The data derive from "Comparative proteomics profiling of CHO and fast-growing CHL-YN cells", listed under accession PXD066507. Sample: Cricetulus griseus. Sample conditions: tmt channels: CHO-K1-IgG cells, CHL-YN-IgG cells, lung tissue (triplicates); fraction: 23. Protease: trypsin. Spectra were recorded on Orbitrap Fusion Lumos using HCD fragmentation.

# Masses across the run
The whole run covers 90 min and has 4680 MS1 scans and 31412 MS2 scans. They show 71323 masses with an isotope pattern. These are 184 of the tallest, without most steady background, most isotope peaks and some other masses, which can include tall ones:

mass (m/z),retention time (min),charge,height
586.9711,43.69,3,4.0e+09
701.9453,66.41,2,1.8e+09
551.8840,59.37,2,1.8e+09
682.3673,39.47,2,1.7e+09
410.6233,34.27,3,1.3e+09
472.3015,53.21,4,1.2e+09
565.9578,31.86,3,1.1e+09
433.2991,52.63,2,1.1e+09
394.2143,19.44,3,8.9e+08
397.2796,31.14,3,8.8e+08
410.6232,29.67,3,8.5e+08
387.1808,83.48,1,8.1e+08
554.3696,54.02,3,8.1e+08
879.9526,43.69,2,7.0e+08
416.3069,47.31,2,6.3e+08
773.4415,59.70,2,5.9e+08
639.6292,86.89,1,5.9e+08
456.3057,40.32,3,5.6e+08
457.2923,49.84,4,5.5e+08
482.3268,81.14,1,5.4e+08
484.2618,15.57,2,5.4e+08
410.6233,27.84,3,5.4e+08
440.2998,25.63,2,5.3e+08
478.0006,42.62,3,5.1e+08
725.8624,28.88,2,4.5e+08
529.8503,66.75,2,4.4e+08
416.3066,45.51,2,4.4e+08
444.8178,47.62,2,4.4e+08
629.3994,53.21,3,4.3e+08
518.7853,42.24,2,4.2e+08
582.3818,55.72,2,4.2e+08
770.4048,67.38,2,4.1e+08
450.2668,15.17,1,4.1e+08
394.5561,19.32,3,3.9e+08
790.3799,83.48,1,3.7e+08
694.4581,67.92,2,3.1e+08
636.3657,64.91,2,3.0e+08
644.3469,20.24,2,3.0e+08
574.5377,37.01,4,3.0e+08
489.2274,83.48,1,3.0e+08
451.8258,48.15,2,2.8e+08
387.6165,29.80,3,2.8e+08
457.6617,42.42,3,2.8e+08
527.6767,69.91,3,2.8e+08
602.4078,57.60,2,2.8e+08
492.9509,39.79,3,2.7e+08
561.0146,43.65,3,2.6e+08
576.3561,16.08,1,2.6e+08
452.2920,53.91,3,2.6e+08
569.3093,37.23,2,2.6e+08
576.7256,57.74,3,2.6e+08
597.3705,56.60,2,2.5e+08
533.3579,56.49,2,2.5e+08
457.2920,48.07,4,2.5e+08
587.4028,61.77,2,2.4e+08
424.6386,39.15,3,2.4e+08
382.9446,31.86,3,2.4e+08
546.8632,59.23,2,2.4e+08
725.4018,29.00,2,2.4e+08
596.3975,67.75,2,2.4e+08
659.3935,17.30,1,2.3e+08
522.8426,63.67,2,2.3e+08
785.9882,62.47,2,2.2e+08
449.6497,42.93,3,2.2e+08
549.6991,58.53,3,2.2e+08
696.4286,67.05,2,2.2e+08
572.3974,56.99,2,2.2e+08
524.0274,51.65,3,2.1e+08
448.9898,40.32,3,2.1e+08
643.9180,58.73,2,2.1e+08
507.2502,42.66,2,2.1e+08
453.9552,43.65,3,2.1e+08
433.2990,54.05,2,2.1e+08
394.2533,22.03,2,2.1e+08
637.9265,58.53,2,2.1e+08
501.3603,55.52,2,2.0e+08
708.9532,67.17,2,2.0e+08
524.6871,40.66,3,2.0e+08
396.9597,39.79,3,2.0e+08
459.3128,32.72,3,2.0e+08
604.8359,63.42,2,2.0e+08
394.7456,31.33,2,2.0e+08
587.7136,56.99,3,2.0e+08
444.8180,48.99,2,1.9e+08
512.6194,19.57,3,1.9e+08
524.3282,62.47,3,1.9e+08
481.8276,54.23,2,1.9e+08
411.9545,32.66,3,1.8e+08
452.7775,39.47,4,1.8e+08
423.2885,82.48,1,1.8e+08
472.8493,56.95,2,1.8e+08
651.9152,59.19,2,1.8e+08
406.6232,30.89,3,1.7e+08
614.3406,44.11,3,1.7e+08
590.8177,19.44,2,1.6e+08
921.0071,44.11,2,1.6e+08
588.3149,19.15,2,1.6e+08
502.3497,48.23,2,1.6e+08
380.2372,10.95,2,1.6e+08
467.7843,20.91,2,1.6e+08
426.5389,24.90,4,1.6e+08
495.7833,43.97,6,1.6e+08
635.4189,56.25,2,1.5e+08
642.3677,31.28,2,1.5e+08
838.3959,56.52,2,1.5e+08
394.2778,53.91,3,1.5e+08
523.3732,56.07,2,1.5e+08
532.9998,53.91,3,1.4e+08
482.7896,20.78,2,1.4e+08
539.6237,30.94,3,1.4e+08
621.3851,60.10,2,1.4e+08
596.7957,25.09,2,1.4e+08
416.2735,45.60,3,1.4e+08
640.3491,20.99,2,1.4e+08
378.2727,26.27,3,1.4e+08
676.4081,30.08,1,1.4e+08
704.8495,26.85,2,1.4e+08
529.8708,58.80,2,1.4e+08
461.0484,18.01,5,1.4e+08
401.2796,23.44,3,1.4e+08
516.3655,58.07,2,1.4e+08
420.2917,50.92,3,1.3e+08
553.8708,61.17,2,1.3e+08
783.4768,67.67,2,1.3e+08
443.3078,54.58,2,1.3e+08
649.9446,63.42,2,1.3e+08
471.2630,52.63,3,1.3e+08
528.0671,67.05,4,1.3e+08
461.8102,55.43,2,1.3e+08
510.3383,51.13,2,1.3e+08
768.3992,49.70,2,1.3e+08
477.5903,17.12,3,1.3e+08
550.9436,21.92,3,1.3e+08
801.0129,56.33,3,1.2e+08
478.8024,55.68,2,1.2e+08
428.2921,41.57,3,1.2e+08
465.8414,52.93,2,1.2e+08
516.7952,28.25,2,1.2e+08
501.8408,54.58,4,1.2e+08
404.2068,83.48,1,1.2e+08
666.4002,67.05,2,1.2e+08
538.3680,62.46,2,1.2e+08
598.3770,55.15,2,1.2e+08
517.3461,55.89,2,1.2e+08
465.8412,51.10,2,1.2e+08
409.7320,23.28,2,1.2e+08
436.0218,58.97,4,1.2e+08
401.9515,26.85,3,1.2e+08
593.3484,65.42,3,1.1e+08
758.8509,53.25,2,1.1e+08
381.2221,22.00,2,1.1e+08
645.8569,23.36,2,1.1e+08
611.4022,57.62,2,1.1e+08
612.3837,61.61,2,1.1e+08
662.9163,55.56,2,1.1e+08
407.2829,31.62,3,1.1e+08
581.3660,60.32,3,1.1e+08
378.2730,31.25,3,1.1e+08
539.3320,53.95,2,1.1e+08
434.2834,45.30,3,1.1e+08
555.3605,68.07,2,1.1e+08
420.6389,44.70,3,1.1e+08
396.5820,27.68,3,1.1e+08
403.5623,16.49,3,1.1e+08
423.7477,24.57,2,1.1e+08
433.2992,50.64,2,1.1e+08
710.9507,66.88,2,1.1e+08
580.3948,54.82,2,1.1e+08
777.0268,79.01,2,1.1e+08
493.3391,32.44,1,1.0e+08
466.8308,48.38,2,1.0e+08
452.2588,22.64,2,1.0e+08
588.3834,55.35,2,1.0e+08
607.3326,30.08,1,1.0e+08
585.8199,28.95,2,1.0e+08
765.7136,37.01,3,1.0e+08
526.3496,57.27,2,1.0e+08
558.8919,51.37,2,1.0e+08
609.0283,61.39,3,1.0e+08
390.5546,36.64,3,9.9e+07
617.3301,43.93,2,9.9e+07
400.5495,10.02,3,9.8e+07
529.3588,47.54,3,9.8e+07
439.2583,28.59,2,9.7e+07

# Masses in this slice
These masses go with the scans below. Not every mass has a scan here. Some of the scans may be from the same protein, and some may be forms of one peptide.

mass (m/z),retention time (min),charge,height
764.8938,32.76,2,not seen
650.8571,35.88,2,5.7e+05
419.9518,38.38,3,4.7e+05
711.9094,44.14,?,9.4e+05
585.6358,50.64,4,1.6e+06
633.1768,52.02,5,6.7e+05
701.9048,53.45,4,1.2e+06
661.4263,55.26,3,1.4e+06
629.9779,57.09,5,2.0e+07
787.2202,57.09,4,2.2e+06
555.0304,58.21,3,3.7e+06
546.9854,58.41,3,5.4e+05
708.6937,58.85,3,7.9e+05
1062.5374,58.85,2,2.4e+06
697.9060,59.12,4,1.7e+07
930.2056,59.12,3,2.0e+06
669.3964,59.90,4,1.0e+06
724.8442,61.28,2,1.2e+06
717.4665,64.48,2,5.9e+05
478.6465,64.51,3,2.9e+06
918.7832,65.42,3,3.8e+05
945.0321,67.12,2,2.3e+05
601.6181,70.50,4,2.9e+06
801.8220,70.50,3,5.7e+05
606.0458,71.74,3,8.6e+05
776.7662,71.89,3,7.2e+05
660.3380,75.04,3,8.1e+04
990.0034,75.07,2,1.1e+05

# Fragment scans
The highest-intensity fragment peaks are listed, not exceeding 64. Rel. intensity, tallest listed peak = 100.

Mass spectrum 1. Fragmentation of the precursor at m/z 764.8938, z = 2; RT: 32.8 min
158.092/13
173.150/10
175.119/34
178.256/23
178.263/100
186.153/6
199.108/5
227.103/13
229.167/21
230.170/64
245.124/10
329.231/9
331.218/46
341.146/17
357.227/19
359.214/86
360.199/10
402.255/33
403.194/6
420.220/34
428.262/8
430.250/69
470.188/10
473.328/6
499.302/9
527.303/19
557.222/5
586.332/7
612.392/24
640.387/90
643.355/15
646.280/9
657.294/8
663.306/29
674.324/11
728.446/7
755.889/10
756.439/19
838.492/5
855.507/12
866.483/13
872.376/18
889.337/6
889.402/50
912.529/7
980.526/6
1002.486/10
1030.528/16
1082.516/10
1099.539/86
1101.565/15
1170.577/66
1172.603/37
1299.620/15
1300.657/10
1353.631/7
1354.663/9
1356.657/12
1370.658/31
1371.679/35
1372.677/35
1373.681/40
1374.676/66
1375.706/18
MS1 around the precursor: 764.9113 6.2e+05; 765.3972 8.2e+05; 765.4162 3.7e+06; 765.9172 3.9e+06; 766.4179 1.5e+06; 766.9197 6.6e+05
Peak assignments:
ion	m/z
y(1) +R	175.119
y(4) +SAS	420.220
y(6) +NE	663.306
y(8) +PE	889.402
y(9) +L	1002.486
y(10) +P	1099.539
y(11) +A	1170.577
b(1) +[+229.1629]-E	359.214
b(2) +A	430.250
b(3) +P	527.303
b(4) +L	640.387
b(6) +PE	866.483
b(7) +N	980.526
b(11)	1354.663
y(1)-NH3	158.092
y(2)-NH3	245.124
y(4)-NH3	403.194
y(6)-NH3	646.280
y(8)-NH3	872.376
y(10)-NH3	1082.516
a(1)	331.218
a(2)	402.255
a(4)	612.392
a(6)	838.492
p-H2O(2+)	755.889
int. PE-CO	199.108
int. PE	227.103
int. PEN	341.146
int. PENE	470.188
int. PENES	557.222
intact tag	230.170
Call: [+229.1629]-EAPLPENESASR
Estimated confidence: confident, 99%
Probably co-isolated: [+229.1629]-QAASGLVGQENAR/2 at m/z 765.42, with y(3) 360.199, y(6) 674.324, y(10) 1030.528, y(11) 1101.565, y(12) 1172.603

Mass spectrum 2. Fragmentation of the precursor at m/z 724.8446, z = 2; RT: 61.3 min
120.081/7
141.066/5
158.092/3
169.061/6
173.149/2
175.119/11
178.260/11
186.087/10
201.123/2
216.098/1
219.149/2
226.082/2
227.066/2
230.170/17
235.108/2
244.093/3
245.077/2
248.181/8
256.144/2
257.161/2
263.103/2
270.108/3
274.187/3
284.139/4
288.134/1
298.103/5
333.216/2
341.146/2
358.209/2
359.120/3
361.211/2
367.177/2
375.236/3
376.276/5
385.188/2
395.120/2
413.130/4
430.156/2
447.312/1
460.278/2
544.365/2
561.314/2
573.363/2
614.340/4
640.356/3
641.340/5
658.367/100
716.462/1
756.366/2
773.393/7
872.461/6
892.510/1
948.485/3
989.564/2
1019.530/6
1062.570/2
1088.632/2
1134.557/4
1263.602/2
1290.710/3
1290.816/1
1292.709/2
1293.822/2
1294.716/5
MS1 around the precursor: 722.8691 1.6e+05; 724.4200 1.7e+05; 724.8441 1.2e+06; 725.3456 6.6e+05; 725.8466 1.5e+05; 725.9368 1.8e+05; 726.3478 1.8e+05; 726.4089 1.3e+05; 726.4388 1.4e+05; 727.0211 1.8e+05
Peak assignments:
ion	m/z
y(1) +R	175.119
y(2) +V	274.187
y(3) +T	375.236
y(4) +W	561.314
y(5) +P	658.367
y(6) +D	773.393
y(7) +V	872.461
y(8) +F	1019.530
y(9) +D	1134.557
y(10) +E	1263.602
b(2) +AN	186.087
b(4) +ED	430.156
y(2)-NH3	257.161
y(3)-NH3	358.209
y(5)-H2O	640.356
y(5)-NH3	641.340
y(6)-NH3	756.366
b(2)-NH3	169.061
b(3)-NH3	298.103
b(4)-NH3	413.130
a(2)	158.092
int. TV	201.123
int. NE-CO	216.098
int. NE-H2O	226.082
int. ED-H2O	227.066
int. DF-CO	235.108
int. NE	244.093
int. ED	245.077
int. PW-CO	256.144
int. DF	263.103
int. PW	284.139
int. WT	288.134
int. NED	359.120
int. PWT-H2O	367.177
int. PWT	385.188
immonium F	120.081
Call: ANEDFVDPWTVR
Estimated confidence: confident, 99%

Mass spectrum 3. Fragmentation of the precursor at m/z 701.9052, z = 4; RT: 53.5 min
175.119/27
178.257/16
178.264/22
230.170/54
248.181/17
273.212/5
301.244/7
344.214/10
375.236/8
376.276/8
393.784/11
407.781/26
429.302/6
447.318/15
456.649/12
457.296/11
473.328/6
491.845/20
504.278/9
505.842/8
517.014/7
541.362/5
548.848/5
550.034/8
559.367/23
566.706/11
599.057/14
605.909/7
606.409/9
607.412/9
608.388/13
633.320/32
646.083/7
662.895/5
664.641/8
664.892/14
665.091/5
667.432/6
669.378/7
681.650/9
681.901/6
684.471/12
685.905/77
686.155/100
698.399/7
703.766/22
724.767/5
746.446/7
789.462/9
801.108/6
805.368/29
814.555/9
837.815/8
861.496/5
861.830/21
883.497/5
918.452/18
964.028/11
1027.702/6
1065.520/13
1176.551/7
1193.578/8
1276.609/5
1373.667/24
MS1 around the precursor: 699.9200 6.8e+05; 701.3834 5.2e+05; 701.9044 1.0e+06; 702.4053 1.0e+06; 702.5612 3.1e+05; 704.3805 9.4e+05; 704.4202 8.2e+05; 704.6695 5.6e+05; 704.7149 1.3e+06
Peak assignments:
ion	m/z
y(1) +R	175.119
y(3) +TV	375.236
y(4) +E	504.278
y(5) +E	633.320
y(7) +GD	805.368
y(8) +L	918.452
y(9) +F	1065.520
y(10) +Q	1193.578
b(1) +[+229.1629]-N	344.214
b(2) +L	457.296
b(3) +K[+229.1629]	814.555
b(3)(2+)	407.781
b(5)(2+) +PV	505.842
b(6)(2+) +K[+229.1629]	684.471
b(6)(3+)	456.649
b(13)(3+)	724.767
y(10)-NH3	1176.551
y(11)-CH4SO	1276.609
y(12)-CH4SO	1373.667
a(2)	429.302
p-CH4SO(4+)	685.905
intact tag	230.170
p-CH4SO(4+) 13C	686.155
Call: [+229.1629]-NLK[+229.1629]PVK[+229.1629]PM[+15.9949]QFLGDEETVR
Estimated confidence: confident, 99%

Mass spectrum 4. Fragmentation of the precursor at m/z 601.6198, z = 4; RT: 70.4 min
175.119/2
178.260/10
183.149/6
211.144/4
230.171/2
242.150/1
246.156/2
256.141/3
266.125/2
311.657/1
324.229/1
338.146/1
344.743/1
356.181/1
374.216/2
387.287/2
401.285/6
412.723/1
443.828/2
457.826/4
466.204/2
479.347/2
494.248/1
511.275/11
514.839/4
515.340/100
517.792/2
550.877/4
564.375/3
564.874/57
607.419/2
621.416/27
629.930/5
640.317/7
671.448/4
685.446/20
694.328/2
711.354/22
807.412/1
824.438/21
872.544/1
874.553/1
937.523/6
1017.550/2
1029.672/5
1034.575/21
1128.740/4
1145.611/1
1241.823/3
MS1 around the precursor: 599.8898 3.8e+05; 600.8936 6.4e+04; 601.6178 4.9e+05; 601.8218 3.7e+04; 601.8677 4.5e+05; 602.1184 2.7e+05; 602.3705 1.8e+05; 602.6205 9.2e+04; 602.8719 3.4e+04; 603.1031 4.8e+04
Peak assignments:
ion	m/z
y(1) +R	175.119
y(2) +A	246.156
y(3) +Q	374.216
y(4) +H	511.275
y(4)(2+)	256.141
y(5) +E	640.317
y(6) +A	711.354
y(6)(2+)	356.181
y(7) +I	824.438
y(7)(2+)	412.723
y(8) +L	937.523
y(9) +P	1034.575
y(9)(2+)	517.792
b(2)(2+) +[+229.1629]-K[+229.1629]T	344.743
b(3)(2+) +L	401.285
b(4)(2+) +I	457.826
b(5) +D	1029.672
b(5)(2+)	515.340
b(6) +V	1128.740
b(6)(2+)	564.874
b(7) +L	1241.823
b(7)(2+)	621.416
b(8)(2+) +Q	685.446
y(4)-NH3	494.248
y(5)-H2O(2+)	311.657
y(6)-NH3	694.328
y(7)-NH3	807.412
y(9)-NH3	1017.550
y(10)-NH3	1145.611
b(2)-NH3	671.448
int. PL-CO	183.149
int. PL	211.144
int. LQ	242.150
int. HQ	266.125
int. PLI	324.229
int. AEH	338.146
int. AEHQ	466.204
intact tag	230.171
Call: [+229.1629]-K[+229.1629]TLIDVLQPLIAEHQAR
Estimated confidence: confident, 99%

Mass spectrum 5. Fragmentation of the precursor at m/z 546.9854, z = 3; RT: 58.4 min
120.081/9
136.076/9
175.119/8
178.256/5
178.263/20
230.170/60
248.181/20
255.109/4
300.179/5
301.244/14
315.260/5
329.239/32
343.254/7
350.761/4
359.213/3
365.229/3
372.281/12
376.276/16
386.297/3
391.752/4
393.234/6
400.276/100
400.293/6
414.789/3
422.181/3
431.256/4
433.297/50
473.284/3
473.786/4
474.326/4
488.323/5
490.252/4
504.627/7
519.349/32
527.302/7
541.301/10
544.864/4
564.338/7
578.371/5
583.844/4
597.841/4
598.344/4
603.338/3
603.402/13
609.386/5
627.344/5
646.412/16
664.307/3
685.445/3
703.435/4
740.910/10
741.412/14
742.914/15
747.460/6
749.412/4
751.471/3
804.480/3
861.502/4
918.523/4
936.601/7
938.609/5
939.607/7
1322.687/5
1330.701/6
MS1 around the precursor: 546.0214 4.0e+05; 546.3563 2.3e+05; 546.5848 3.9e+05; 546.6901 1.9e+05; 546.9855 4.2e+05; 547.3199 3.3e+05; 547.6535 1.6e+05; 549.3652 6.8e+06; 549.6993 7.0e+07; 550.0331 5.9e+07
Peak assignments:
ion	m/z
y(1) +R	175.119
y(3) +C[+57.0215]S	422.181
y(5) +LE	664.307
b(1) +[+229.1629]-L	343.254
b(2)(2+) +K[+229.1629]	350.761
b(3)(2+) +Q	414.789
b(4)(2+) +F	488.323
b(5)(2+) +L	544.864
b(6)(2+) +E	609.386
a(1)	315.260
immonium F	120.081
intact tag	230.170
Call: [+229.1629]-LK[+229.1629]QFLEC[+57.0215]SR
Estimated confidence: probable, 90%

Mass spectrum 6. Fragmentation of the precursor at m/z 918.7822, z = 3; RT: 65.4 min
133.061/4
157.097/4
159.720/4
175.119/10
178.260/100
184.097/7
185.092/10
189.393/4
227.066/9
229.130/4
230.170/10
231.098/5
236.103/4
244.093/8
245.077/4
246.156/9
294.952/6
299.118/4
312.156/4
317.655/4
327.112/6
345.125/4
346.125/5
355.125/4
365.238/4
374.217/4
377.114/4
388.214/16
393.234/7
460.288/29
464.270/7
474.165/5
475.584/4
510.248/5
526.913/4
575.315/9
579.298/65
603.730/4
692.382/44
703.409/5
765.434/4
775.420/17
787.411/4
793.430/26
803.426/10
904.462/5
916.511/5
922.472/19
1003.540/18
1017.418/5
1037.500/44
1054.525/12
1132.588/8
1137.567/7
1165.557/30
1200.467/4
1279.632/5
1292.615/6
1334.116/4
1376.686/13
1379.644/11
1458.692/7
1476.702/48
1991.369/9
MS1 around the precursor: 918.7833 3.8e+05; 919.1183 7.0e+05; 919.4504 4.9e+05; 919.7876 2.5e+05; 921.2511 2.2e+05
Peak assignments:
ion	m/z
y(1) +R	175.119
y(2) +A	246.156
y(4) +TI	460.288
y(5) +D	575.315
y(6) +K[+100.0160]	803.426
y(7) +L	916.511
y(8) +S	1003.540
y(9) +E	1132.588
y(10) +C[+57.0215]	1292.615
y(11) +S	1379.644
y(12) +P	1476.702
b(1) +[+229.1629]-Y	393.234
b(2) +A	464.270
b(3) +D	579.298
b(4) +L	692.382
b(5) +T	793.430
b(6) +E	922.472
b(7) +D	1037.500
b(8) +Q	1165.557
y(2)-NH3	229.130
y(12)-H2O	1458.692
b(5)-H2O	775.420
b(6)-H2O	904.462
a(1)	365.238
a(5)	765.434
a(8)	1137.567
int. PS-CO	157.097
int. PS	185.092
int. ED-H2O	227.066
int. TE	231.098
int. DQ	244.093
int. ED	245.077
int. PSC[+57.0215]-H2O	327.112
int. PSC[+57.0215]	345.125
int. TED	346.125
int. SC[+57.0215]E	377.114
int. PSC[+57.0215]E	474.165
intact tag	230.170
Call: [+229.1629]-YADLTEDQLPSC[+57.0215]ESLK[+100.0160]DTIAR
Estimated confidence: probable, 90%

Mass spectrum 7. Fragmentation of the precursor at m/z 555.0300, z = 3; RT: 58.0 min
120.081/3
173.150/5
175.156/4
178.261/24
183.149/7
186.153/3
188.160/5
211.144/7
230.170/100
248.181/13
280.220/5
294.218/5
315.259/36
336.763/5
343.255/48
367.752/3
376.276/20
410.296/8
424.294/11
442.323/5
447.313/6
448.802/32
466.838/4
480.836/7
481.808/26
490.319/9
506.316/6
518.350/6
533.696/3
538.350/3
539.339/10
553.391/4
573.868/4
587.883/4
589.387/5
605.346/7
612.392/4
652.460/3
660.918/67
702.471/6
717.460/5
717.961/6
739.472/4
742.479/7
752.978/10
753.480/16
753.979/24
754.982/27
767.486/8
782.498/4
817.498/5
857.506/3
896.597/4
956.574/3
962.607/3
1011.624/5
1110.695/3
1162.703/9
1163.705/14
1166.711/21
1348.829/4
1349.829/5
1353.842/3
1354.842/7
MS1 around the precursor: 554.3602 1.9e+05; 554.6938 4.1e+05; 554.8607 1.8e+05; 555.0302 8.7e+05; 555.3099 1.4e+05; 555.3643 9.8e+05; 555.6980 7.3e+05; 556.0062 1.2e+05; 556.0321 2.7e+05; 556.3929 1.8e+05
Peak assignments:
ion	m/z
y(1) +K[+229.1629]	376.276
y(2) +Y	539.339
y(3) +K[+229.1629]	896.597
y(3)(2+)	448.802
y(4) +D	1011.624
y(4)(2+)	506.316
y(5) +V	1110.695
y(6)(2+) +I	612.392
y(7)(2+) +P	660.918
b(1) +[+229.1629]-L	343.255
b(3) +PI	553.391
b(4) +V	652.460
b(5) +D	767.486
a(1)	315.259
int. PIVDK[+229.1629]	782.498
intact tag	230.170
Call: [+229.1629]-LPIVDK[+229.1629]YK[+229.1629]
Estimated confidence: confident, 99%
Probably co-isolated: [+229.1629]-K[+229.1629]FIDIAAAK[+229.1629]/3 at m/z 555.36, with y(2) 447.313, y(3) 518.350, y(4) 589.387, y(5) 702.471, y(6) 817.498, b(4) 962.607

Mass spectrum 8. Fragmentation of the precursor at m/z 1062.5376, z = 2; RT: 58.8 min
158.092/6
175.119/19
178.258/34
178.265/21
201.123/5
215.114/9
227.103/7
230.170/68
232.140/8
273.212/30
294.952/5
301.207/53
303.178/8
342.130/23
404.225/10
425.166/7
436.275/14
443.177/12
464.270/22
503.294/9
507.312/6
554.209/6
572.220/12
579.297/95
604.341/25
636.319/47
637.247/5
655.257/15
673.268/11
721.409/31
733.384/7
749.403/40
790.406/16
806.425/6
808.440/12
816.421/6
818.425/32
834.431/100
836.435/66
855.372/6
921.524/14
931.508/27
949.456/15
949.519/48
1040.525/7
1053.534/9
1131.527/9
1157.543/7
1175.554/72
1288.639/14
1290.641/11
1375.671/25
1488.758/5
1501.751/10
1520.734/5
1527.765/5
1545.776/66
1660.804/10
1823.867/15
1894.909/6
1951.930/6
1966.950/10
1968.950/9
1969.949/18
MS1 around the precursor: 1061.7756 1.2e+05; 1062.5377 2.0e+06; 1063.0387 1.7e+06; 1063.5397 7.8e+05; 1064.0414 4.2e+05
Peak assignments:
ion	m/z
y(1) +R	175.119
y(2) +G	232.140
y(3) +A	303.178
y(4) +T	404.225
y(5) +V	503.294
y(6) +T	604.341
y(7) +E	733.384
y(8) +T	834.431
y(9) +D	949.456
y(11) +PE	1175.554
y(12) +L	1288.639
y(13) +S	1375.671
y(14) +L	1488.758
y(15) +G	1545.776
y(16) +D	1660.804
y(17) +Y	1823.867
b(1) +[+229.1629]-A	301.207
b(2) +Y	464.270
b(3) +D	579.297
b(4) +G	636.319
b(5) +L	749.403
b(6) +S	836.435
b(7) +L	949.519
b(10) +PED	1290.641
b(12) +TE	1520.734
y(1)-NH3	158.092
y(2)-NH3	215.114
y(8)-H2O	816.421
y(11)-H2O	1157.543
y(15)-H2O	1527.765
b(6)-H2O	818.425
b(7)-H2O	931.508
a(1)	273.212
a(2)	436.275
a(5)	721.409
a(6)	808.440
a(7)	921.524
p-H2O(2+)	1053.534
int. LS	201.123
int. PE	227.103
int. PED	342.130
int. PEDT	443.177
int. PEDTE	572.220
int. PEDTET	673.268
intact tag	230.170
Call: [+229.1629]-AYDGLSLPEDTETVTAGR
Estimated confidence: confident, 99%

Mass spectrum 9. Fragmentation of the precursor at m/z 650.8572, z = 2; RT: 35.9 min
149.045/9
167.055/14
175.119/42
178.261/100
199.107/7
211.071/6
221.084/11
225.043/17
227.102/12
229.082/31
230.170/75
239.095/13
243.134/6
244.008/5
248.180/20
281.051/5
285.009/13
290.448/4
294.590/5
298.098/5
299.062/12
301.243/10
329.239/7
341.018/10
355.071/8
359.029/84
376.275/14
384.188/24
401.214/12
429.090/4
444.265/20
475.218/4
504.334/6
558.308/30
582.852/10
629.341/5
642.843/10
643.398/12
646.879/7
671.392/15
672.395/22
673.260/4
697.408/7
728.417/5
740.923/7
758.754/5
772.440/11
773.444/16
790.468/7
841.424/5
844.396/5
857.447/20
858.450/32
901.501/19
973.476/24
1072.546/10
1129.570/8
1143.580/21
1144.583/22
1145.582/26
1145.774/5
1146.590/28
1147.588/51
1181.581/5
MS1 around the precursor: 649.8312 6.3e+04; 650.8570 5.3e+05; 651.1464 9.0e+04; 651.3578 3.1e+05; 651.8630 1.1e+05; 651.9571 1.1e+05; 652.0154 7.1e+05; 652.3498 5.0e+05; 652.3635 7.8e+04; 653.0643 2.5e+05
Peak assignments:
ion	m/z
y(1) +R	175.119
y(3) +PE	401.214
y(7)	857.447
b(1) +[+229.1629]-V	329.239
b(2) +D	444.265
b(3) +N	558.308
b(4) +I	671.392
b(5) +T	772.440
y(3)-NH3	384.188
a(1)	301.243
a(4)	643.398
intact tag	230.170
Call: [+229.1629]-VDNITQPER
Estimated confidence: confident, 99%

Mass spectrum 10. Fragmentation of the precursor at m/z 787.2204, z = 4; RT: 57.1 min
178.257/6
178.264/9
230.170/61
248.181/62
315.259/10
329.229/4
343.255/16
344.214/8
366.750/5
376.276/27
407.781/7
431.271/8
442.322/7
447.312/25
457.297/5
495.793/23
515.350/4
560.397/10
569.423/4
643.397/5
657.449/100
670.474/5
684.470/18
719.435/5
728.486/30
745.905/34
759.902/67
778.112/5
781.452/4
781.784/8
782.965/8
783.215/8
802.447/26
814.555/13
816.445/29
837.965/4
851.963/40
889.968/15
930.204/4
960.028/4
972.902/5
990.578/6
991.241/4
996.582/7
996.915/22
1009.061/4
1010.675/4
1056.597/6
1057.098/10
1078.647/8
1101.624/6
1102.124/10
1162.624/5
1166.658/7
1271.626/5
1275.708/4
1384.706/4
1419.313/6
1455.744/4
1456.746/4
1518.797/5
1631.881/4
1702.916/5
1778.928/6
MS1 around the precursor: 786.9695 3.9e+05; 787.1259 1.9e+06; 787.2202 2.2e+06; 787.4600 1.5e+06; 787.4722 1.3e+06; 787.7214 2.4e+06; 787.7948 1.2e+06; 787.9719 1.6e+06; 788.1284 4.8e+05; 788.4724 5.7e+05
Against scan 3, this peptide measures about 341.26 Da heavier. Shared peaks include that scan's b(1), b(2), b(3), b(3)(2+) and b(6)(2+).
Peak assignments:
ion	m/z
y(1) +K[+229.1629]	376.276
y(4)(2+) +TVR	366.750
y(5)(2+) +E	431.271
y(6) +E	990.578
y(6)(2+)	495.793
y(8) +GD	1162.624
y(9) +L	1275.708
y(13)	1778.928
y(13)(2+)	889.968
y(16)(2+) +PVK[+229.1629]	1166.658
y(16)(3+)	778.112
b(1) +[+229.1629]-N	344.214
b(2) +L	457.297
b(3) +K[+229.1629]	814.555
b(3)(2+)	407.781
b(5) +PV	1010.675
b(6)(2+) +K[+229.1629]	684.470
b(13)(2+)	1078.647
b(13)(3+)	719.435
y(2)-NH3	515.350
p-NH3(4+)	782.965
intact tag	230.170
p-NH3(4+) 13C	783.215
Call: [+229.1629]-NLK[+229.1629]PVK[+229.1629]PMQFLGDEETVRK[+229.1629]
Estimated confidence: confident, 99%

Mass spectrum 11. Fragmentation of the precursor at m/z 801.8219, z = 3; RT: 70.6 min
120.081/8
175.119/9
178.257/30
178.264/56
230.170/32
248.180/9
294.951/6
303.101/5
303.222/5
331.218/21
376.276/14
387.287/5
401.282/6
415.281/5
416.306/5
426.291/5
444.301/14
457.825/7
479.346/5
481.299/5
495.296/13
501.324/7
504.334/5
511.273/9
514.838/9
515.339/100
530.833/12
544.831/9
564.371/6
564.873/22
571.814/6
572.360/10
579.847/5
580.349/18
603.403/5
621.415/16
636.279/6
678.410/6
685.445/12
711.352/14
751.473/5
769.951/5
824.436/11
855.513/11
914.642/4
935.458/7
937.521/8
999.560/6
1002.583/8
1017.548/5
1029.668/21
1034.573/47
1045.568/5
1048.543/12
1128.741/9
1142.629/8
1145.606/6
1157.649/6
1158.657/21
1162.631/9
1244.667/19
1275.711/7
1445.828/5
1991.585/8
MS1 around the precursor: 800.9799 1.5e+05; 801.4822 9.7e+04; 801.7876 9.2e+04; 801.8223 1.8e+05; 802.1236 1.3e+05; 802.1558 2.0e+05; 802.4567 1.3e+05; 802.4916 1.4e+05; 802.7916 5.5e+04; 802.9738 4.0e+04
Same neutral mass as scan 4, in a different charge state and at about the same time. The peaks in common include scan 4's b(7)(2+), b(8)(2+), y(1), y(4), y(6), y(7), y(8) and y(9).
Peak assignments:
ion	m/z
y(1) +R	175.119
y(4) +HQA	511.273
y(6) +AE	711.352
y(7) +I	824.436
y(8) +L	937.521
y(9) +P	1034.573
y(10) +Q	1162.631
y(11) +L	1275.711
b(3)(2+) +[+229.1629]-K[+229.1629]TL	401.282
b(4) +I	914.642
b(4)(2+)	457.825
b(5) +D	1029.668
b(5)(2+)	515.339
b(6) +V	1128.741
b(6)(2+)	564.873
b(7)(2+) +L	621.415
b(8)(2+) +Q	685.445
y(9)-NH3	1017.548
y(10)-NH3	1145.606
intact tag	230.170
Call: [+229.1629]-K[+229.1629]TLIDVLQPLIAEHQAR
Estimated confidence: confident, 99%

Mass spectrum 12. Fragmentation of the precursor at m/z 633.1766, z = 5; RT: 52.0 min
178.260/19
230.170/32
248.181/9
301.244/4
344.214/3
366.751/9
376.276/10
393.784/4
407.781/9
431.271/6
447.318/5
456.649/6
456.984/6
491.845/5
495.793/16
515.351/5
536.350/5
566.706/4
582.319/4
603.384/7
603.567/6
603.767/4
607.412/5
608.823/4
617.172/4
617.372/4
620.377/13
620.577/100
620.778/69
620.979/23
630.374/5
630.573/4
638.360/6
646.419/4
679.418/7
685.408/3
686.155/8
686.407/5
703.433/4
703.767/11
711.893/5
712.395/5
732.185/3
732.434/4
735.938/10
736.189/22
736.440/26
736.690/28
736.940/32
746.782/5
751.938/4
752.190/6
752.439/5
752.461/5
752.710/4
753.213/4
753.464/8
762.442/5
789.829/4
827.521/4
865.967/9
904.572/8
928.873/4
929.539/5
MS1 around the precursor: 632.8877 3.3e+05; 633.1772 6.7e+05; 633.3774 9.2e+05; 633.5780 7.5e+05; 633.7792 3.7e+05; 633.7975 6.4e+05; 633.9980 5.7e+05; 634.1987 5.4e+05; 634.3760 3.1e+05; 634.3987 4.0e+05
Compared with scan 10, the neutral mass is about 15.99 Da heavier. The peaks in common include scan 10's b(1), b(3)(2+), y(1), y(4)(2+), y(5)(2+) and y(6)(2+).
Peak assignments:
ion	m/z
y(1) +K[+229.1629]	376.276
y(4)(2+) +TVR	366.751
y(5)(2+) +E	431.271
y(6)(2+) +E	495.793
y(9)(2+) +LGD	638.360
y(10)(2+) +F	711.893
b(1) +[+229.1629]-N	344.214
b(3)(2+) +LK[+229.1629]	407.781
b(6)(3+) +PVK[+229.1629]	456.649
b(18)(3+)	929.539
y(2)-NH3	515.351
p-CH4SO(5+)	620.377
intact tag	230.170
b(6)(3+) 13C	456.984
y(10)(2+) 13C	712.395
Call: [+229.1629]-NLK[+229.1629]PVK[+229.1629]PM[+15.9949]QFLGDEETVRK[+229.1629]
Estimated confidence: probable, 90%

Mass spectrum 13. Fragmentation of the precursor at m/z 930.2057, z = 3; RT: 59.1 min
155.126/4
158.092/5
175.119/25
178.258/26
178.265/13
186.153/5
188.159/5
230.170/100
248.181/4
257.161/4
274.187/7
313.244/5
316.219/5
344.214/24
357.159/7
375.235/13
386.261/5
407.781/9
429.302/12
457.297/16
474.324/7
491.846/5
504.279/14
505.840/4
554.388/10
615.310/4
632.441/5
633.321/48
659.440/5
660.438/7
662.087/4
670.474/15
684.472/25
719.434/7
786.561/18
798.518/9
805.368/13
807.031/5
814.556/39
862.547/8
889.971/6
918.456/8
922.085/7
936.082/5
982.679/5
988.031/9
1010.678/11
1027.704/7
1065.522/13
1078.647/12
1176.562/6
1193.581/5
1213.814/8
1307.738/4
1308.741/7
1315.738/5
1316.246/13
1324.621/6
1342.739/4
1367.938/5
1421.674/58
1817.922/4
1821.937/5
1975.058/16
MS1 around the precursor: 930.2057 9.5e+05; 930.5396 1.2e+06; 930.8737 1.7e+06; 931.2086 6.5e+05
Relative to scan 3, this peptide measures about 16.00 Da lighter. Recurring here: that scan's y(1), y(3), y(4), y(5), y(7), y(8), y(9) and y(10).
Peak assignments:
ion	m/z
y(1) +R	175.119
y(2) +V	274.187
y(3) +T	375.235
y(4) +E	504.279
y(5) +E	633.321
y(7) +GD	805.368
y(8) +L	918.456
y(9) +F	1065.522
y(10) +Q	1193.581
y(11) +M	1324.621
y(12) +P	1421.674
y(13)(2+) +K[+229.1629]	889.971
y(15) +PV	1975.058
y(15)(2+)	988.031
b(1) +[+229.1629]-N	344.214
b(2) +L	457.297
b(3) +K[+229.1629]	814.556
b(3)(2+)	407.781
b(5) +PV	1010.678
b(5)(2+)	505.840
b(6) +K[+229.1629]	1367.938
b(6)(2+)	684.472
b(8)(2+) +PM	798.518
b(9)(2+) +Q	862.547
b(10)(2+) +F	936.082
b(13)(2+) +LGD	1078.647
b(17)(2+)	1307.738
y(1)-NH3	158.092
y(2)-NH3	257.161
y(5)-H2O	615.310
y(10)-NH3	1176.562
a(1)	316.219
a(2)	429.302
a(3)	786.561
a(5)	982.679
int. PMQ	357.159
int. K[+229.1629]PV	554.388
intact tag	230.170
Call: [+229.1629]-NLK[+229.1629]PVK[+229.1629]PMQFLGDEETVR
Estimated confidence: confident, 99%

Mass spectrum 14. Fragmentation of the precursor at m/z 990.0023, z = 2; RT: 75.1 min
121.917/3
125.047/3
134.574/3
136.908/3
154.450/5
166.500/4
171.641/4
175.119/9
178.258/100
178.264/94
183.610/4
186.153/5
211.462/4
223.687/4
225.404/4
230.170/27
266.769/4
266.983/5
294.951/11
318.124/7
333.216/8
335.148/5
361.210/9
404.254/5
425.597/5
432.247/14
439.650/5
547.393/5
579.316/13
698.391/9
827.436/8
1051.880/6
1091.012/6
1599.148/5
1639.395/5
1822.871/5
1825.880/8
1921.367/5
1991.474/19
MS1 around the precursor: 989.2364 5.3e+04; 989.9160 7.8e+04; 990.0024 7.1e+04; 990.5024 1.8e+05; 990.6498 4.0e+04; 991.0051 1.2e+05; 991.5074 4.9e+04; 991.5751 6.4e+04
Peak assignments:
ion	m/z
y(1) +R	175.119
y(2) +C[+57.0215]	335.148
b(1) +[+229.1629]-M	361.210
b(2) +A	432.247
b(3) +F	579.316
b(5) +FT	827.436
y(2)-NH3	318.124
a(1)	333.216
a(2)	404.254
intact tag	230.170
Call: [+229.1629]-MAFFTYPTLTEIC[+57.0215]R
Estimated confidence: probable, 90%

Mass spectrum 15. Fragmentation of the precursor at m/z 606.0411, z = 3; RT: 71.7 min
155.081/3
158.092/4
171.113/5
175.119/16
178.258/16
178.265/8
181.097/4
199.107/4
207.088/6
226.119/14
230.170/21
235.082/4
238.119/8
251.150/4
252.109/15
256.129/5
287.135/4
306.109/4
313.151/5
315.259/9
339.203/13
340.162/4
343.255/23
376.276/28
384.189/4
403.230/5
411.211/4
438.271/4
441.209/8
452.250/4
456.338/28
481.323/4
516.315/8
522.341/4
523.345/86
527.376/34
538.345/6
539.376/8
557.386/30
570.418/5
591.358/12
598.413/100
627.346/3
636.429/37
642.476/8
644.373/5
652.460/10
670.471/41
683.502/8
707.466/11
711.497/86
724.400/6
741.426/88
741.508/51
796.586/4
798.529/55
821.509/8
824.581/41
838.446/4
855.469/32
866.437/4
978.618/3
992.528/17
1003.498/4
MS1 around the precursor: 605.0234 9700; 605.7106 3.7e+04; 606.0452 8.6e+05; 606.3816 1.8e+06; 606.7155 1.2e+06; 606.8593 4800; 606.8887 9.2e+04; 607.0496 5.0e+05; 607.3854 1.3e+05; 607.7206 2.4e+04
Peak assignments:
ion	m/z
y(1) +R	175.119
y(3) +VE	403.230
y(4) +L	516.315
y(5) +Q	644.373
y(6) +P	741.426
y(7) +N	855.469
y(8) +H	992.528
b(1) +[+229.1629]-L	343.255
b(2) +L	456.338
b(3) +A	527.376
b(4) +A	598.413
b(5) +L	711.497
b(6) +L	824.581
b(7)(2+) +H	481.323
b(8)(2+) +N	538.345
y(1)-NH3	158.092
y(2)-NH3	287.135
y(5)-NH3	627.346
y(6)-NH3	724.400
y(7)-NH3	838.446
a(1)	315.259
a(4)	570.418
a(5)	683.502
a(6)	796.586
int. PQ	226.119
int. LH	251.150
int. HN	252.109
int. PQL	339.203
int. NPQ	340.162
int. PQLV	438.271
intact tag	230.170
Call: [+229.1629]-LLAALLHNPQLVER
Estimated confidence: confident, 99%
Probably co-isolated: [+229.1629]-IITLAGPTNAIFK[+229.1629]/3 at m/z 606.38, with y(1) 376.276, y(2) 523.345, b(3) 557.386, y(3) 636.429, b(4) 670.471, y(4) 707.466, b(5) 741.508, b(6) 798.529, y(5) 821.509

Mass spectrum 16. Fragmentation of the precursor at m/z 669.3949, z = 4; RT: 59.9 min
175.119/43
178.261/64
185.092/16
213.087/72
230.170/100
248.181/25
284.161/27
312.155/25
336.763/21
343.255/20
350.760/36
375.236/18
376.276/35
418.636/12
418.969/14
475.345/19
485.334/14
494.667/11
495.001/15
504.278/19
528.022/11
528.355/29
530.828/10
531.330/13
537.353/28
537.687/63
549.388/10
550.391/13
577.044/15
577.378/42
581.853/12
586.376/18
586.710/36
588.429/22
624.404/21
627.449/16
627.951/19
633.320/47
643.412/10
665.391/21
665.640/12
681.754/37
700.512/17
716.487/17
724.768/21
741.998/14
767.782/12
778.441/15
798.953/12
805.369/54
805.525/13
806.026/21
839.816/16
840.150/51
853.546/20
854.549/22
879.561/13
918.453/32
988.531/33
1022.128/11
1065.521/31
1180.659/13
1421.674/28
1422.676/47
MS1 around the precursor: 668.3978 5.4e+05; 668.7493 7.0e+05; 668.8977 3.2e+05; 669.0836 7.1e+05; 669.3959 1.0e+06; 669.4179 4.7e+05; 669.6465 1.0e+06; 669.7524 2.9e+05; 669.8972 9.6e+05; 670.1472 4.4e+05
Against scan 13, the neutral mass is about 114.04 Da lighter. Shared peaks include scan 13's y(1), y(3), y(4), y(5), y(7), y(8), y(9) and y(12). Moved by the same mass, divided by the ion's charge: that scan's b(2) to 343.255 (b(1) here), b(3) to 700.512 (b(2) here), b(3)(2+) to 350.760 (b(2)(2+) here), b(6)(2+) to 627.449 (b(5)(2+) here), b(9)(2+) to 805.525 (b(8)(2+) here).
Peak assignments:
ion	m/z
y(1) +R	175.119
y(3) +TV	375.236
y(4) +E	504.278
y(5) +E	633.320
y(7) +GD	805.369
y(8) +L	918.453
y(9) +F	1065.521
y(12) +PMQ	1421.674
b(1) +[+229.1629]-L	343.255
b(2) +K[+229.1629]	700.512
b(2)(2+)	350.760
b(5)(2+) +PVK[+229.1629]	627.449
b(5)(3+)	418.636
b(7)(3+) +PM	494.667
b(8)(2+) +Q	805.525
b(8)(3+)	537.353
b(9)(3+) +F	586.376
intact tag	230.170
b(5)(3+) 13C	418.969
b(7)(3+) 13C	495.001
b(9)(3+) 13C	586.710
b(5)(2+) 13C	627.951
b(8)(2+) 13C	806.026
y(12) 13C	1422.676
Call: [+229.1629]-LK[+229.1629]PVK[+229.1629]PMQFLGDEETVR
Estimated confidence: confident, 99%

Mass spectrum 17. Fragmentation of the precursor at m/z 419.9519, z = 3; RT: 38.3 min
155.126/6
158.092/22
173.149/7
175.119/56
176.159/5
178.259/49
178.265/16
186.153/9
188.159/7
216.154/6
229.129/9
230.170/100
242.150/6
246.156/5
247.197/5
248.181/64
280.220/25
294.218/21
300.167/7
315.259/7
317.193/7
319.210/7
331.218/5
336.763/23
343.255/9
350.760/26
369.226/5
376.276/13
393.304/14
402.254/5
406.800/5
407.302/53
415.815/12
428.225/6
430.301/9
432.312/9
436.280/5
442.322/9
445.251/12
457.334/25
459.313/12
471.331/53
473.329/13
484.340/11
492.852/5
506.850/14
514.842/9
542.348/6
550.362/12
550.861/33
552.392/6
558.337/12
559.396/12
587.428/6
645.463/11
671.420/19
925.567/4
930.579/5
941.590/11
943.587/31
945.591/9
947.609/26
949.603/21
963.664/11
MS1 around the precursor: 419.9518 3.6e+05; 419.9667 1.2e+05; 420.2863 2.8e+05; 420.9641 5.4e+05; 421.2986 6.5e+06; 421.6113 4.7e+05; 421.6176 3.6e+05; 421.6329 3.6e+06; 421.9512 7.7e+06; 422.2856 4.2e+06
Peak assignments:
ion	m/z
y(1) +R	175.119
y(2) +A	246.156
y(3) +A	317.193
y(4) +Q	445.251
y(5) +L	558.337
y(6) +L	671.420
b(1) +[+229.1629]-K[+229.1629]	587.428
b(1)(2+)	294.218
b(2)(2+) +L	350.760
b(3)(2+) +L	407.302
b(4)(2+) +Q	471.331
b(5)(2+) +A	506.850
y(1)-NH3	158.092
y(2)-NH3	229.129
y(3)-NH3	300.167
y(4)-NH3	428.225
intact tag	230.170
Call: [+229.1629]-K[+229.1629]LLQAAR
Estimated confidence: confident, 99%

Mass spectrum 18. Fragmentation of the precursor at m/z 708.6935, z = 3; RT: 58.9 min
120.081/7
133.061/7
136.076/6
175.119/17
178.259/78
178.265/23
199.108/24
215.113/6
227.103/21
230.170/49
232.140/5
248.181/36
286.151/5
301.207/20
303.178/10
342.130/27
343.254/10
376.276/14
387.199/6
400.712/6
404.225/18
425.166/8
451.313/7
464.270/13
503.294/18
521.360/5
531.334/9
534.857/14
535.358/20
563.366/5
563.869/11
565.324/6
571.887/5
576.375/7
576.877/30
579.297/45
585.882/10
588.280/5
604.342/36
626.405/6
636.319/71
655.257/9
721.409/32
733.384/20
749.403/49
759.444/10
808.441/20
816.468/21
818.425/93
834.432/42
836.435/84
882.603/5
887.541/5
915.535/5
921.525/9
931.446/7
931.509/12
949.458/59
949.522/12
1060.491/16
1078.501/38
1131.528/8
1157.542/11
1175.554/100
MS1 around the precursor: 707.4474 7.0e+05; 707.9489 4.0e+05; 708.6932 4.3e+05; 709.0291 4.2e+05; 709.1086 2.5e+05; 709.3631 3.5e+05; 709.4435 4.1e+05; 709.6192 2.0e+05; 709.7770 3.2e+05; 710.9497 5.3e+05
The same neutral mass as scan 8, in a different charge state and at about the same time. The peaks in common include scan 8's y(3), y(4), y(5), y(6), y(7), y(8), y(9) and y(11).
Peak assignments:
ion	m/z
y(1) +R	175.119
y(2) +G	232.140
y(3) +A	303.178
y(4) +T	404.225
y(5) +V	503.294
y(6) +T	604.342
y(7) +E	733.384
y(8) +T	834.432
y(9) +D	949.458
y(10) +E	1078.501
y(11) +P	1175.554
y(11)(2+)	588.280
b(1) +[+229.1629]-A	301.207
b(2) +Y	464.270
b(3) +D	579.297
b(4) +G	636.319
b(5) +L	749.403
b(6) +S	836.435
b(7) +L	949.522
y(2)-NH3	215.113
y(3)-NH3	286.151
y(4)-NH3	387.199
y(9)-H2O	931.446
y(10)-H2O	1060.491
y(11)-H2O	1157.542
b(6)-H2O	818.425
b(7)-H2O	931.509
a(5)	721.409
a(6)	808.441
a(7)	921.525
int. PE-CO	199.108
int. PE	227.103
int. PED	342.130
immonium Y	136.076
intact tag	230.170
Call: [+229.1629]-AYDGLSLPEDTETVTAGR
Estimated confidence: confident, 99%

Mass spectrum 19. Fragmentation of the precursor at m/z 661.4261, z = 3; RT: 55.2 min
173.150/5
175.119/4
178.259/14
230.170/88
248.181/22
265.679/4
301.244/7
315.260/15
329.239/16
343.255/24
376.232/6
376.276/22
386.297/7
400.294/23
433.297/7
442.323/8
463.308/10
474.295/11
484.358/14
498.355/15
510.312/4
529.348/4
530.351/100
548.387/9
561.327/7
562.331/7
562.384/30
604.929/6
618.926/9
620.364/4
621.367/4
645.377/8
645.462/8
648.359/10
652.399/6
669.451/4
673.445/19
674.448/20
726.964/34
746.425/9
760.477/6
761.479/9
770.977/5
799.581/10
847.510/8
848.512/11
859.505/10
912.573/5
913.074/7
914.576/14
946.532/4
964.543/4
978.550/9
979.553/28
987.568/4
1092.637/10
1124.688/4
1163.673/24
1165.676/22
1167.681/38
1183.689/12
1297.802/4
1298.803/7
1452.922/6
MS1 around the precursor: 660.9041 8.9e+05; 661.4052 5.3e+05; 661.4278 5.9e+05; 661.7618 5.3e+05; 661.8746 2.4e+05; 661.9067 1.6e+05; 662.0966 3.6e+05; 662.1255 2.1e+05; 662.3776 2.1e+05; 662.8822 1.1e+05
Peak assignments:
ion	m/z
y(1) +K[+229.1629]	376.276
y(2) +G	433.297
y(3) +P	530.351
y(3)(2+)	265.679
y(4) +D	645.377
y(5) +T	746.425
y(6) +L	859.505
y(7) +Q	987.568
y(9) +PV	1183.689
y(10)(2+) +K[+229.1629]	770.977
b(1) +[+229.1629]-V	329.239
b(2) +L	442.323
b(3) +K[+229.1629]	799.581
b(3)(2+)	400.294
b(5)(2+) +PV	498.355
b(6)(2+) +Q	562.384
b(7)(2+) +L	618.926
b(8)(2+) +T	669.451
b(9) +D	1452.922
b(9)(2+)	726.964
y(9)-H2O	1165.676
a(1)	301.244
intact tag	230.170
Call: [+229.1629]-VLK[+229.1629]PVQLTDPGK[+229.1629]
Estimated confidence: confident, 99%
Probably co-isolated: [+229.1629]-IMSSPLSK[+229.1629]/2 at m/z 660.90, with y(2) 463.308, b(2) 474.295, b(3) 561.327, b(4) 648.359, y(4) 673.445, y(5) 760.477, y(6) 847.510, y(7) 978.550

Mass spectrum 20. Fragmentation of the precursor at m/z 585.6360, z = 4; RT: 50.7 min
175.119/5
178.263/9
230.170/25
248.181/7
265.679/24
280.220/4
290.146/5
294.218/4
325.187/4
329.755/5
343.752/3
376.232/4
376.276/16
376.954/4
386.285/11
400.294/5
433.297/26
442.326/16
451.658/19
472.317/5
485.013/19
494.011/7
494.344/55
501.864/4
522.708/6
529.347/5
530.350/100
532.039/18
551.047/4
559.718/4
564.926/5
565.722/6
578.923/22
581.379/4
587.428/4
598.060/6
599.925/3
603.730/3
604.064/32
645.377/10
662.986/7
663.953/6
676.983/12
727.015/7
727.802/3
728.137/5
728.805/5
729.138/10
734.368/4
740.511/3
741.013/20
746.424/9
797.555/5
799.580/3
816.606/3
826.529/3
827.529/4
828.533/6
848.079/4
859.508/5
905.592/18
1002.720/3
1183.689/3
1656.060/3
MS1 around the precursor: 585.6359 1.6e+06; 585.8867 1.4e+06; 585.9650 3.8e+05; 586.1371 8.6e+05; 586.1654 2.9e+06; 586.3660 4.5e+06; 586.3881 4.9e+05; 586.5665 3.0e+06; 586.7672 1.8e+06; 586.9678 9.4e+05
Against scan 19, the neutral mass is about 357.26 Da heavier. The peaks in common include scan 19's y(1), y(2), y(3), y(3)(2+), y(4), y(5), y(6) and y(9). Moved by the same mass, divided by the ion's charge: that scan's b(2) to 799.580 (b(3) here), b(3)(2+) to 578.923 (b(4)(2+) here), b(5)(2+) to 676.983 (b(6)(2+) here), b(6)(2+) to 741.013 (b(7)(2+) here), b(7)(2+) to 797.555 (b(8)(2+) here).
Peak assignments:
ion	m/z
y(1) +K[+229.1629]	376.276
y(2) +G	433.297
y(3) +P	530.350
y(3)(2+)	265.679
y(4) +D	645.377
y(5) +T	746.424
y(6) +L	859.508
y(9) +PVQ	1183.689
b(1) +[+229.1629]-K[+229.1629]	587.428
b(1)(2+)	294.218
b(2)(2+) +V	343.752
b(3) +L	799.580
b(3)(2+)	400.294
b(4)(2+) +K[+229.1629]	578.923
b(4)(3+)	386.285
b(6)(2+) +PV	676.983
b(6)(3+)	451.658
b(7)(2+) +Q	741.013
b(7)(3+)	494.344
b(8)(2+) +L	797.555
b(8)(3+)	532.039
b(9)(2+) +T	848.079
b(9)(3+)	565.722
b(10)(2+) +D	905.592
b(10)(3+)	604.064
p-NH3(4+)	581.379
int. PVQ	325.187
intact tag	230.170
Call: [+229.1629]-K[+229.1629]VLK[+229.1629]PVQLTDPGK[+229.1629]
Estimated confidence: confident, 99%

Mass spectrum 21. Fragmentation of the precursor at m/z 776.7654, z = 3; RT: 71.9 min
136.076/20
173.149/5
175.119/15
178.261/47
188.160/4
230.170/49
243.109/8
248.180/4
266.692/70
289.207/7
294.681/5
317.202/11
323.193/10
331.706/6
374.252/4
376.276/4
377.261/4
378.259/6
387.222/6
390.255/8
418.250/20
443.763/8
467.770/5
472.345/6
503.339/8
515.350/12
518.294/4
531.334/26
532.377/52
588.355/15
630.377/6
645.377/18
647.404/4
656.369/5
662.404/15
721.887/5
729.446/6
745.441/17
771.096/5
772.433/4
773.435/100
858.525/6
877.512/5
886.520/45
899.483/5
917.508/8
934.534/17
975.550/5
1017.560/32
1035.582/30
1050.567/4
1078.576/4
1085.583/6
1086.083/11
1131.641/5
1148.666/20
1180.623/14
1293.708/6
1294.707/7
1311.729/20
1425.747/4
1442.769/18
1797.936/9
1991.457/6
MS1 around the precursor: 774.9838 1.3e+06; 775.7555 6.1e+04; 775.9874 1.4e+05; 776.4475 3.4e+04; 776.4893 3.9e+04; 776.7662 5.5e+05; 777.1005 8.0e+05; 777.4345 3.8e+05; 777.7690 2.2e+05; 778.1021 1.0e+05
Peak assignments:
ion	m/z
y(1) +R	175.119
y(2) +K[+229.1629]	532.377
y(2)(2+)	266.692
y(3) +D	647.404
y(5) +MV	877.512
y(6) +G	934.534
y(6)(2+)	467.770
y(7) +T	1035.582
y(7)(2+)	518.294
y(8) +L	1148.666
y(9) +Y	1311.729
y(9)(2+)	656.369
y(10) +M	1442.769
y(10)(2+)	721.887
y(14)(2+)	899.483
b(1) +[+229.1629]-S	317.202
b(2) +T	418.250
b(3) +I	531.334
b(4) +G	588.355
b(5) +G	645.377
b(6) +Q	773.435
b(7) +I	886.520
b(8) +M	1017.560
b(9) +Y	1180.623
b(10) +L	1293.708
y(2)-NH3	515.350
y(3)-NH3	630.377
y(4)-NH3	729.446
y(6)-NH3	917.508
y(8)-NH3	1131.641
y(9)-NH3	1294.707
y(10)-NH3	1425.747
a(1)	289.207
a(2)	390.255
a(3)	503.339
a(6)	745.441
a(7)	858.525
p-NH3(3+)	771.096
int. GGQ	243.109
immonium Y	136.076
intact tag	230.170
Call: [+229.1629]-STIGGQIMYLTGMVDK[+229.1629]R
Estimated confidence: confident, 99%

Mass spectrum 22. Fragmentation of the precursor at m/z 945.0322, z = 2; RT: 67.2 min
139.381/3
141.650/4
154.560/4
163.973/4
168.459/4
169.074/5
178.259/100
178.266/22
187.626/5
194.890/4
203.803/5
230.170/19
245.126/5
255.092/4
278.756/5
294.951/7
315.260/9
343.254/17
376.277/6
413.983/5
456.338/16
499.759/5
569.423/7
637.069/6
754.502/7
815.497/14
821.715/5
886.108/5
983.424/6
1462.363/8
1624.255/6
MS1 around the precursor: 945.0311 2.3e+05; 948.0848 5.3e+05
Peak assignments:
ion	m/z
y(1) +K[+229.1629]	376.277
y(5)	815.497
b(1) +[+229.1629]-I	343.254
b(2) +L	456.338
b(3) +L	569.423
b(5) +NA	754.502
a(1)	315.260
intact tag	230.170
Call: [+229.1629]-ILLNAC[+57.0215]C[+57.0215]PGWVK[+229.1629]
Estimated confidence: confident, 99%

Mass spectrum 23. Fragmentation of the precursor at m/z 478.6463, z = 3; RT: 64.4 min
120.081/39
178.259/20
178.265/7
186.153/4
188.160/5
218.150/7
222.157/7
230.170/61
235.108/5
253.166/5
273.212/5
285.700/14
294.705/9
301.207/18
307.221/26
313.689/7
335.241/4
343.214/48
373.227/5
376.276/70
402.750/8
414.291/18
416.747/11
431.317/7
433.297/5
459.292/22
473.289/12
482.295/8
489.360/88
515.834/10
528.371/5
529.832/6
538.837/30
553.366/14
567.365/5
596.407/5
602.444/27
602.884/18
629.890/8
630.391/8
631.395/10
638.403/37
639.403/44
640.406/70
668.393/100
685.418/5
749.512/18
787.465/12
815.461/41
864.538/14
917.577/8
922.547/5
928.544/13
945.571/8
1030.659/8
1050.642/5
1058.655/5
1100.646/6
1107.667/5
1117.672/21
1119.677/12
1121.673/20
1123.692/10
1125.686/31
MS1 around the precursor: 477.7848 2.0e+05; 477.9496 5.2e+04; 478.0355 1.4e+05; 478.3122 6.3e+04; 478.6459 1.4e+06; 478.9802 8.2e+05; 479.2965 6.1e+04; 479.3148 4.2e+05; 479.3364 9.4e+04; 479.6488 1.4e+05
Peak assignments:
ion	m/z
y(1) +K[+229.1629]	376.276
y(2) +L	489.360
y(3) +L	602.444
y(4) +F	749.512
y(5) +D	864.538
y(7)(2+) +LR	567.365
b(1) +[+229.1629]-A	301.207
b(2) +L	414.291
b(3)(2+) +R	285.700
b(4) +D	685.418
b(4)(2+)	343.214
b(5)(2+) +F	416.747
b(6) +L	945.571
b(6)(2+)	473.289
b(7) +L	1058.655
b(7)(2+)	529.832
b(3)-NH3	553.366
b(4)-NH3	668.393
b(5)-NH3	815.461
b(6)-NH3	928.544
a(1)	273.212
a(6)	917.577
a(7)	1030.659
immonium F	120.081
intact tag	230.170
Call: [+229.1629]-ALRDFLLK[+229.1629]
Estimated confidence: confident, 99%

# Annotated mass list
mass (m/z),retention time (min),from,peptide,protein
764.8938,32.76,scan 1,[+229.1629]-EAPLPENESASR,Rreb1
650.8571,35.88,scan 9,[+229.1629]-VDNITQPER,Ipo11
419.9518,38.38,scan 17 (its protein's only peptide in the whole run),[+229.1629]-K[+229.1629]LLQAAR,Anks1a (rests on one peptide)
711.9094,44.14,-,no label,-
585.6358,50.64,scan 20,[+229.1629]-K[+229.1629]VLK[+229.1629]PVQLTDPGK[+229.1629],Rcl1
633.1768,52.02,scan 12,[+229.1629]-NLK[+229.1629]PVK[+229.1629]PM[+15.9949]QFLGDEETVRK[+229.1629],Pgam1
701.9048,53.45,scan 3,[+229.1629]-NLK[+229.1629]PVK[+229.1629]PM[+15.9949]QFLGDEETVR,Pgam1
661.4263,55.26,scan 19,[+229.1629]-VLK[+229.1629]PVQLTDPGK[+229.1629],Rcl1
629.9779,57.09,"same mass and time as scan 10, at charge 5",[+229.1629]-NLK[+229.1629]PVK[+229.1629]PMQFLGDEETVRK[+229.1629],Pgam1
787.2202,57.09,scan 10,[+229.1629]-NLK[+229.1629]PVK[+229.1629]PMQFLGDEETVRK[+229.1629],Pgam1
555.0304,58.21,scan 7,[+229.1629]-LPIVDK[+229.1629]YK[+229.1629],Gspt1
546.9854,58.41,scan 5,[+229.1629]-LK[+229.1629]QFLEC[+57.0215]SR,Ipo11
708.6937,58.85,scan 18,[+229.1629]-AYDGLSLPEDTETVTAGR,Hspg2
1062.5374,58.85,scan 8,[+229.1629]-AYDGLSLPEDTETVTAGR,Hspg2
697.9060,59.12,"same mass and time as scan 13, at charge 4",[+229.1629]-NLK[+229.1629]PVK[+229.1629]PMQFLGDEETVR,Pgam1
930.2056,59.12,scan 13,[+229.1629]-NLK[+229.1629]PVK[+229.1629]PMQFLGDEETVR,Pgam1
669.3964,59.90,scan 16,[+229.1629]-LK[+229.1629]PVK[+229.1629]PMQFLGDEETVR,Pgam1
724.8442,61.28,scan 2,ANEDFVDPWTVR,Wars1
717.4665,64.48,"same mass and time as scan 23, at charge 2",[+229.1629]-ALRDFLLK[+229.1629],CHCR2
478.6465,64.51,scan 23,[+229.1629]-ALRDFLLK[+229.1629],CHCR2
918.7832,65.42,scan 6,[+229.1629]-YADLTEDQLPSC[+57.0215]ESLK[+100.0160]DTIAR,Pgam1
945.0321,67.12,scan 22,[+229.1629]-ILLNAC[+57.0215]C[+57.0215]PGWVK[+229.1629],a variant or close relative of CHCR2
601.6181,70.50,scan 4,[+229.1629]-K[+229.1629]TLIDVLQPLIAEHQAR,Wars1
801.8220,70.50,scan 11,[+229.1629]-K[+229.1629]TLIDVLQPLIAEHQAR,Wars1
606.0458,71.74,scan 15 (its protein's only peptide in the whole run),[+229.1629]-LLAALLHNPQLVER,Ncbp2as2 (rests on one peptide)
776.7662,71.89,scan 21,[+229.1629]-STIGGQIMYLTGMVDK[+229.1629]R,Gspt1
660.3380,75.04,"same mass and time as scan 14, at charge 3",[+229.1629]-MAFFTYPTLTEIC[+57.0215]R,Ipo11
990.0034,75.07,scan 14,[+229.1629]-MAFFTYPTLTEIC[+57.0215]R,Ipo11

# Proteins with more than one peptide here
- Scans 2, 4 and 11: 2 peptides of Tryptophan--tRNA ligase, cytoplasmic (Wars1, A0A8C2MNR7). These scans cover residues 84-95 and 436-452 of its 481 residues.
- Scans 3, 6, 10, 12, 13 and 16: 4 peptides of Phosphoglycerate mutase (Pgam1, A0A8C2QCM0). These scans cover residues 142-162 and 223-241 of its 254 residues.
- Scans 5, 9 and 14: 3 peptides of Importin-11 (Ipo11, A0A8C2LVK9). These scans cover residues 246-254, 354-367 and 845-853 of its 984 residues.
- Scans 7 and 21: 2 peptides of G1 to S phase transition 1 (Gspt1, A0A8C2QF63). These scans cover residues 222-238 and 438-445 of its 633 residues.
- Scans 19 and 20: 2 peptides of RNA 3'-terminal phosphate cyclase-like protein (Rcl1, A0A8C2M390). These scans cover residues 175-187 of its 373 residues.
- Scans 22 and 23: 2 peptides of Carbonyl reductase (NADPH) (CHCR2, Q924V2) or of its close relatives.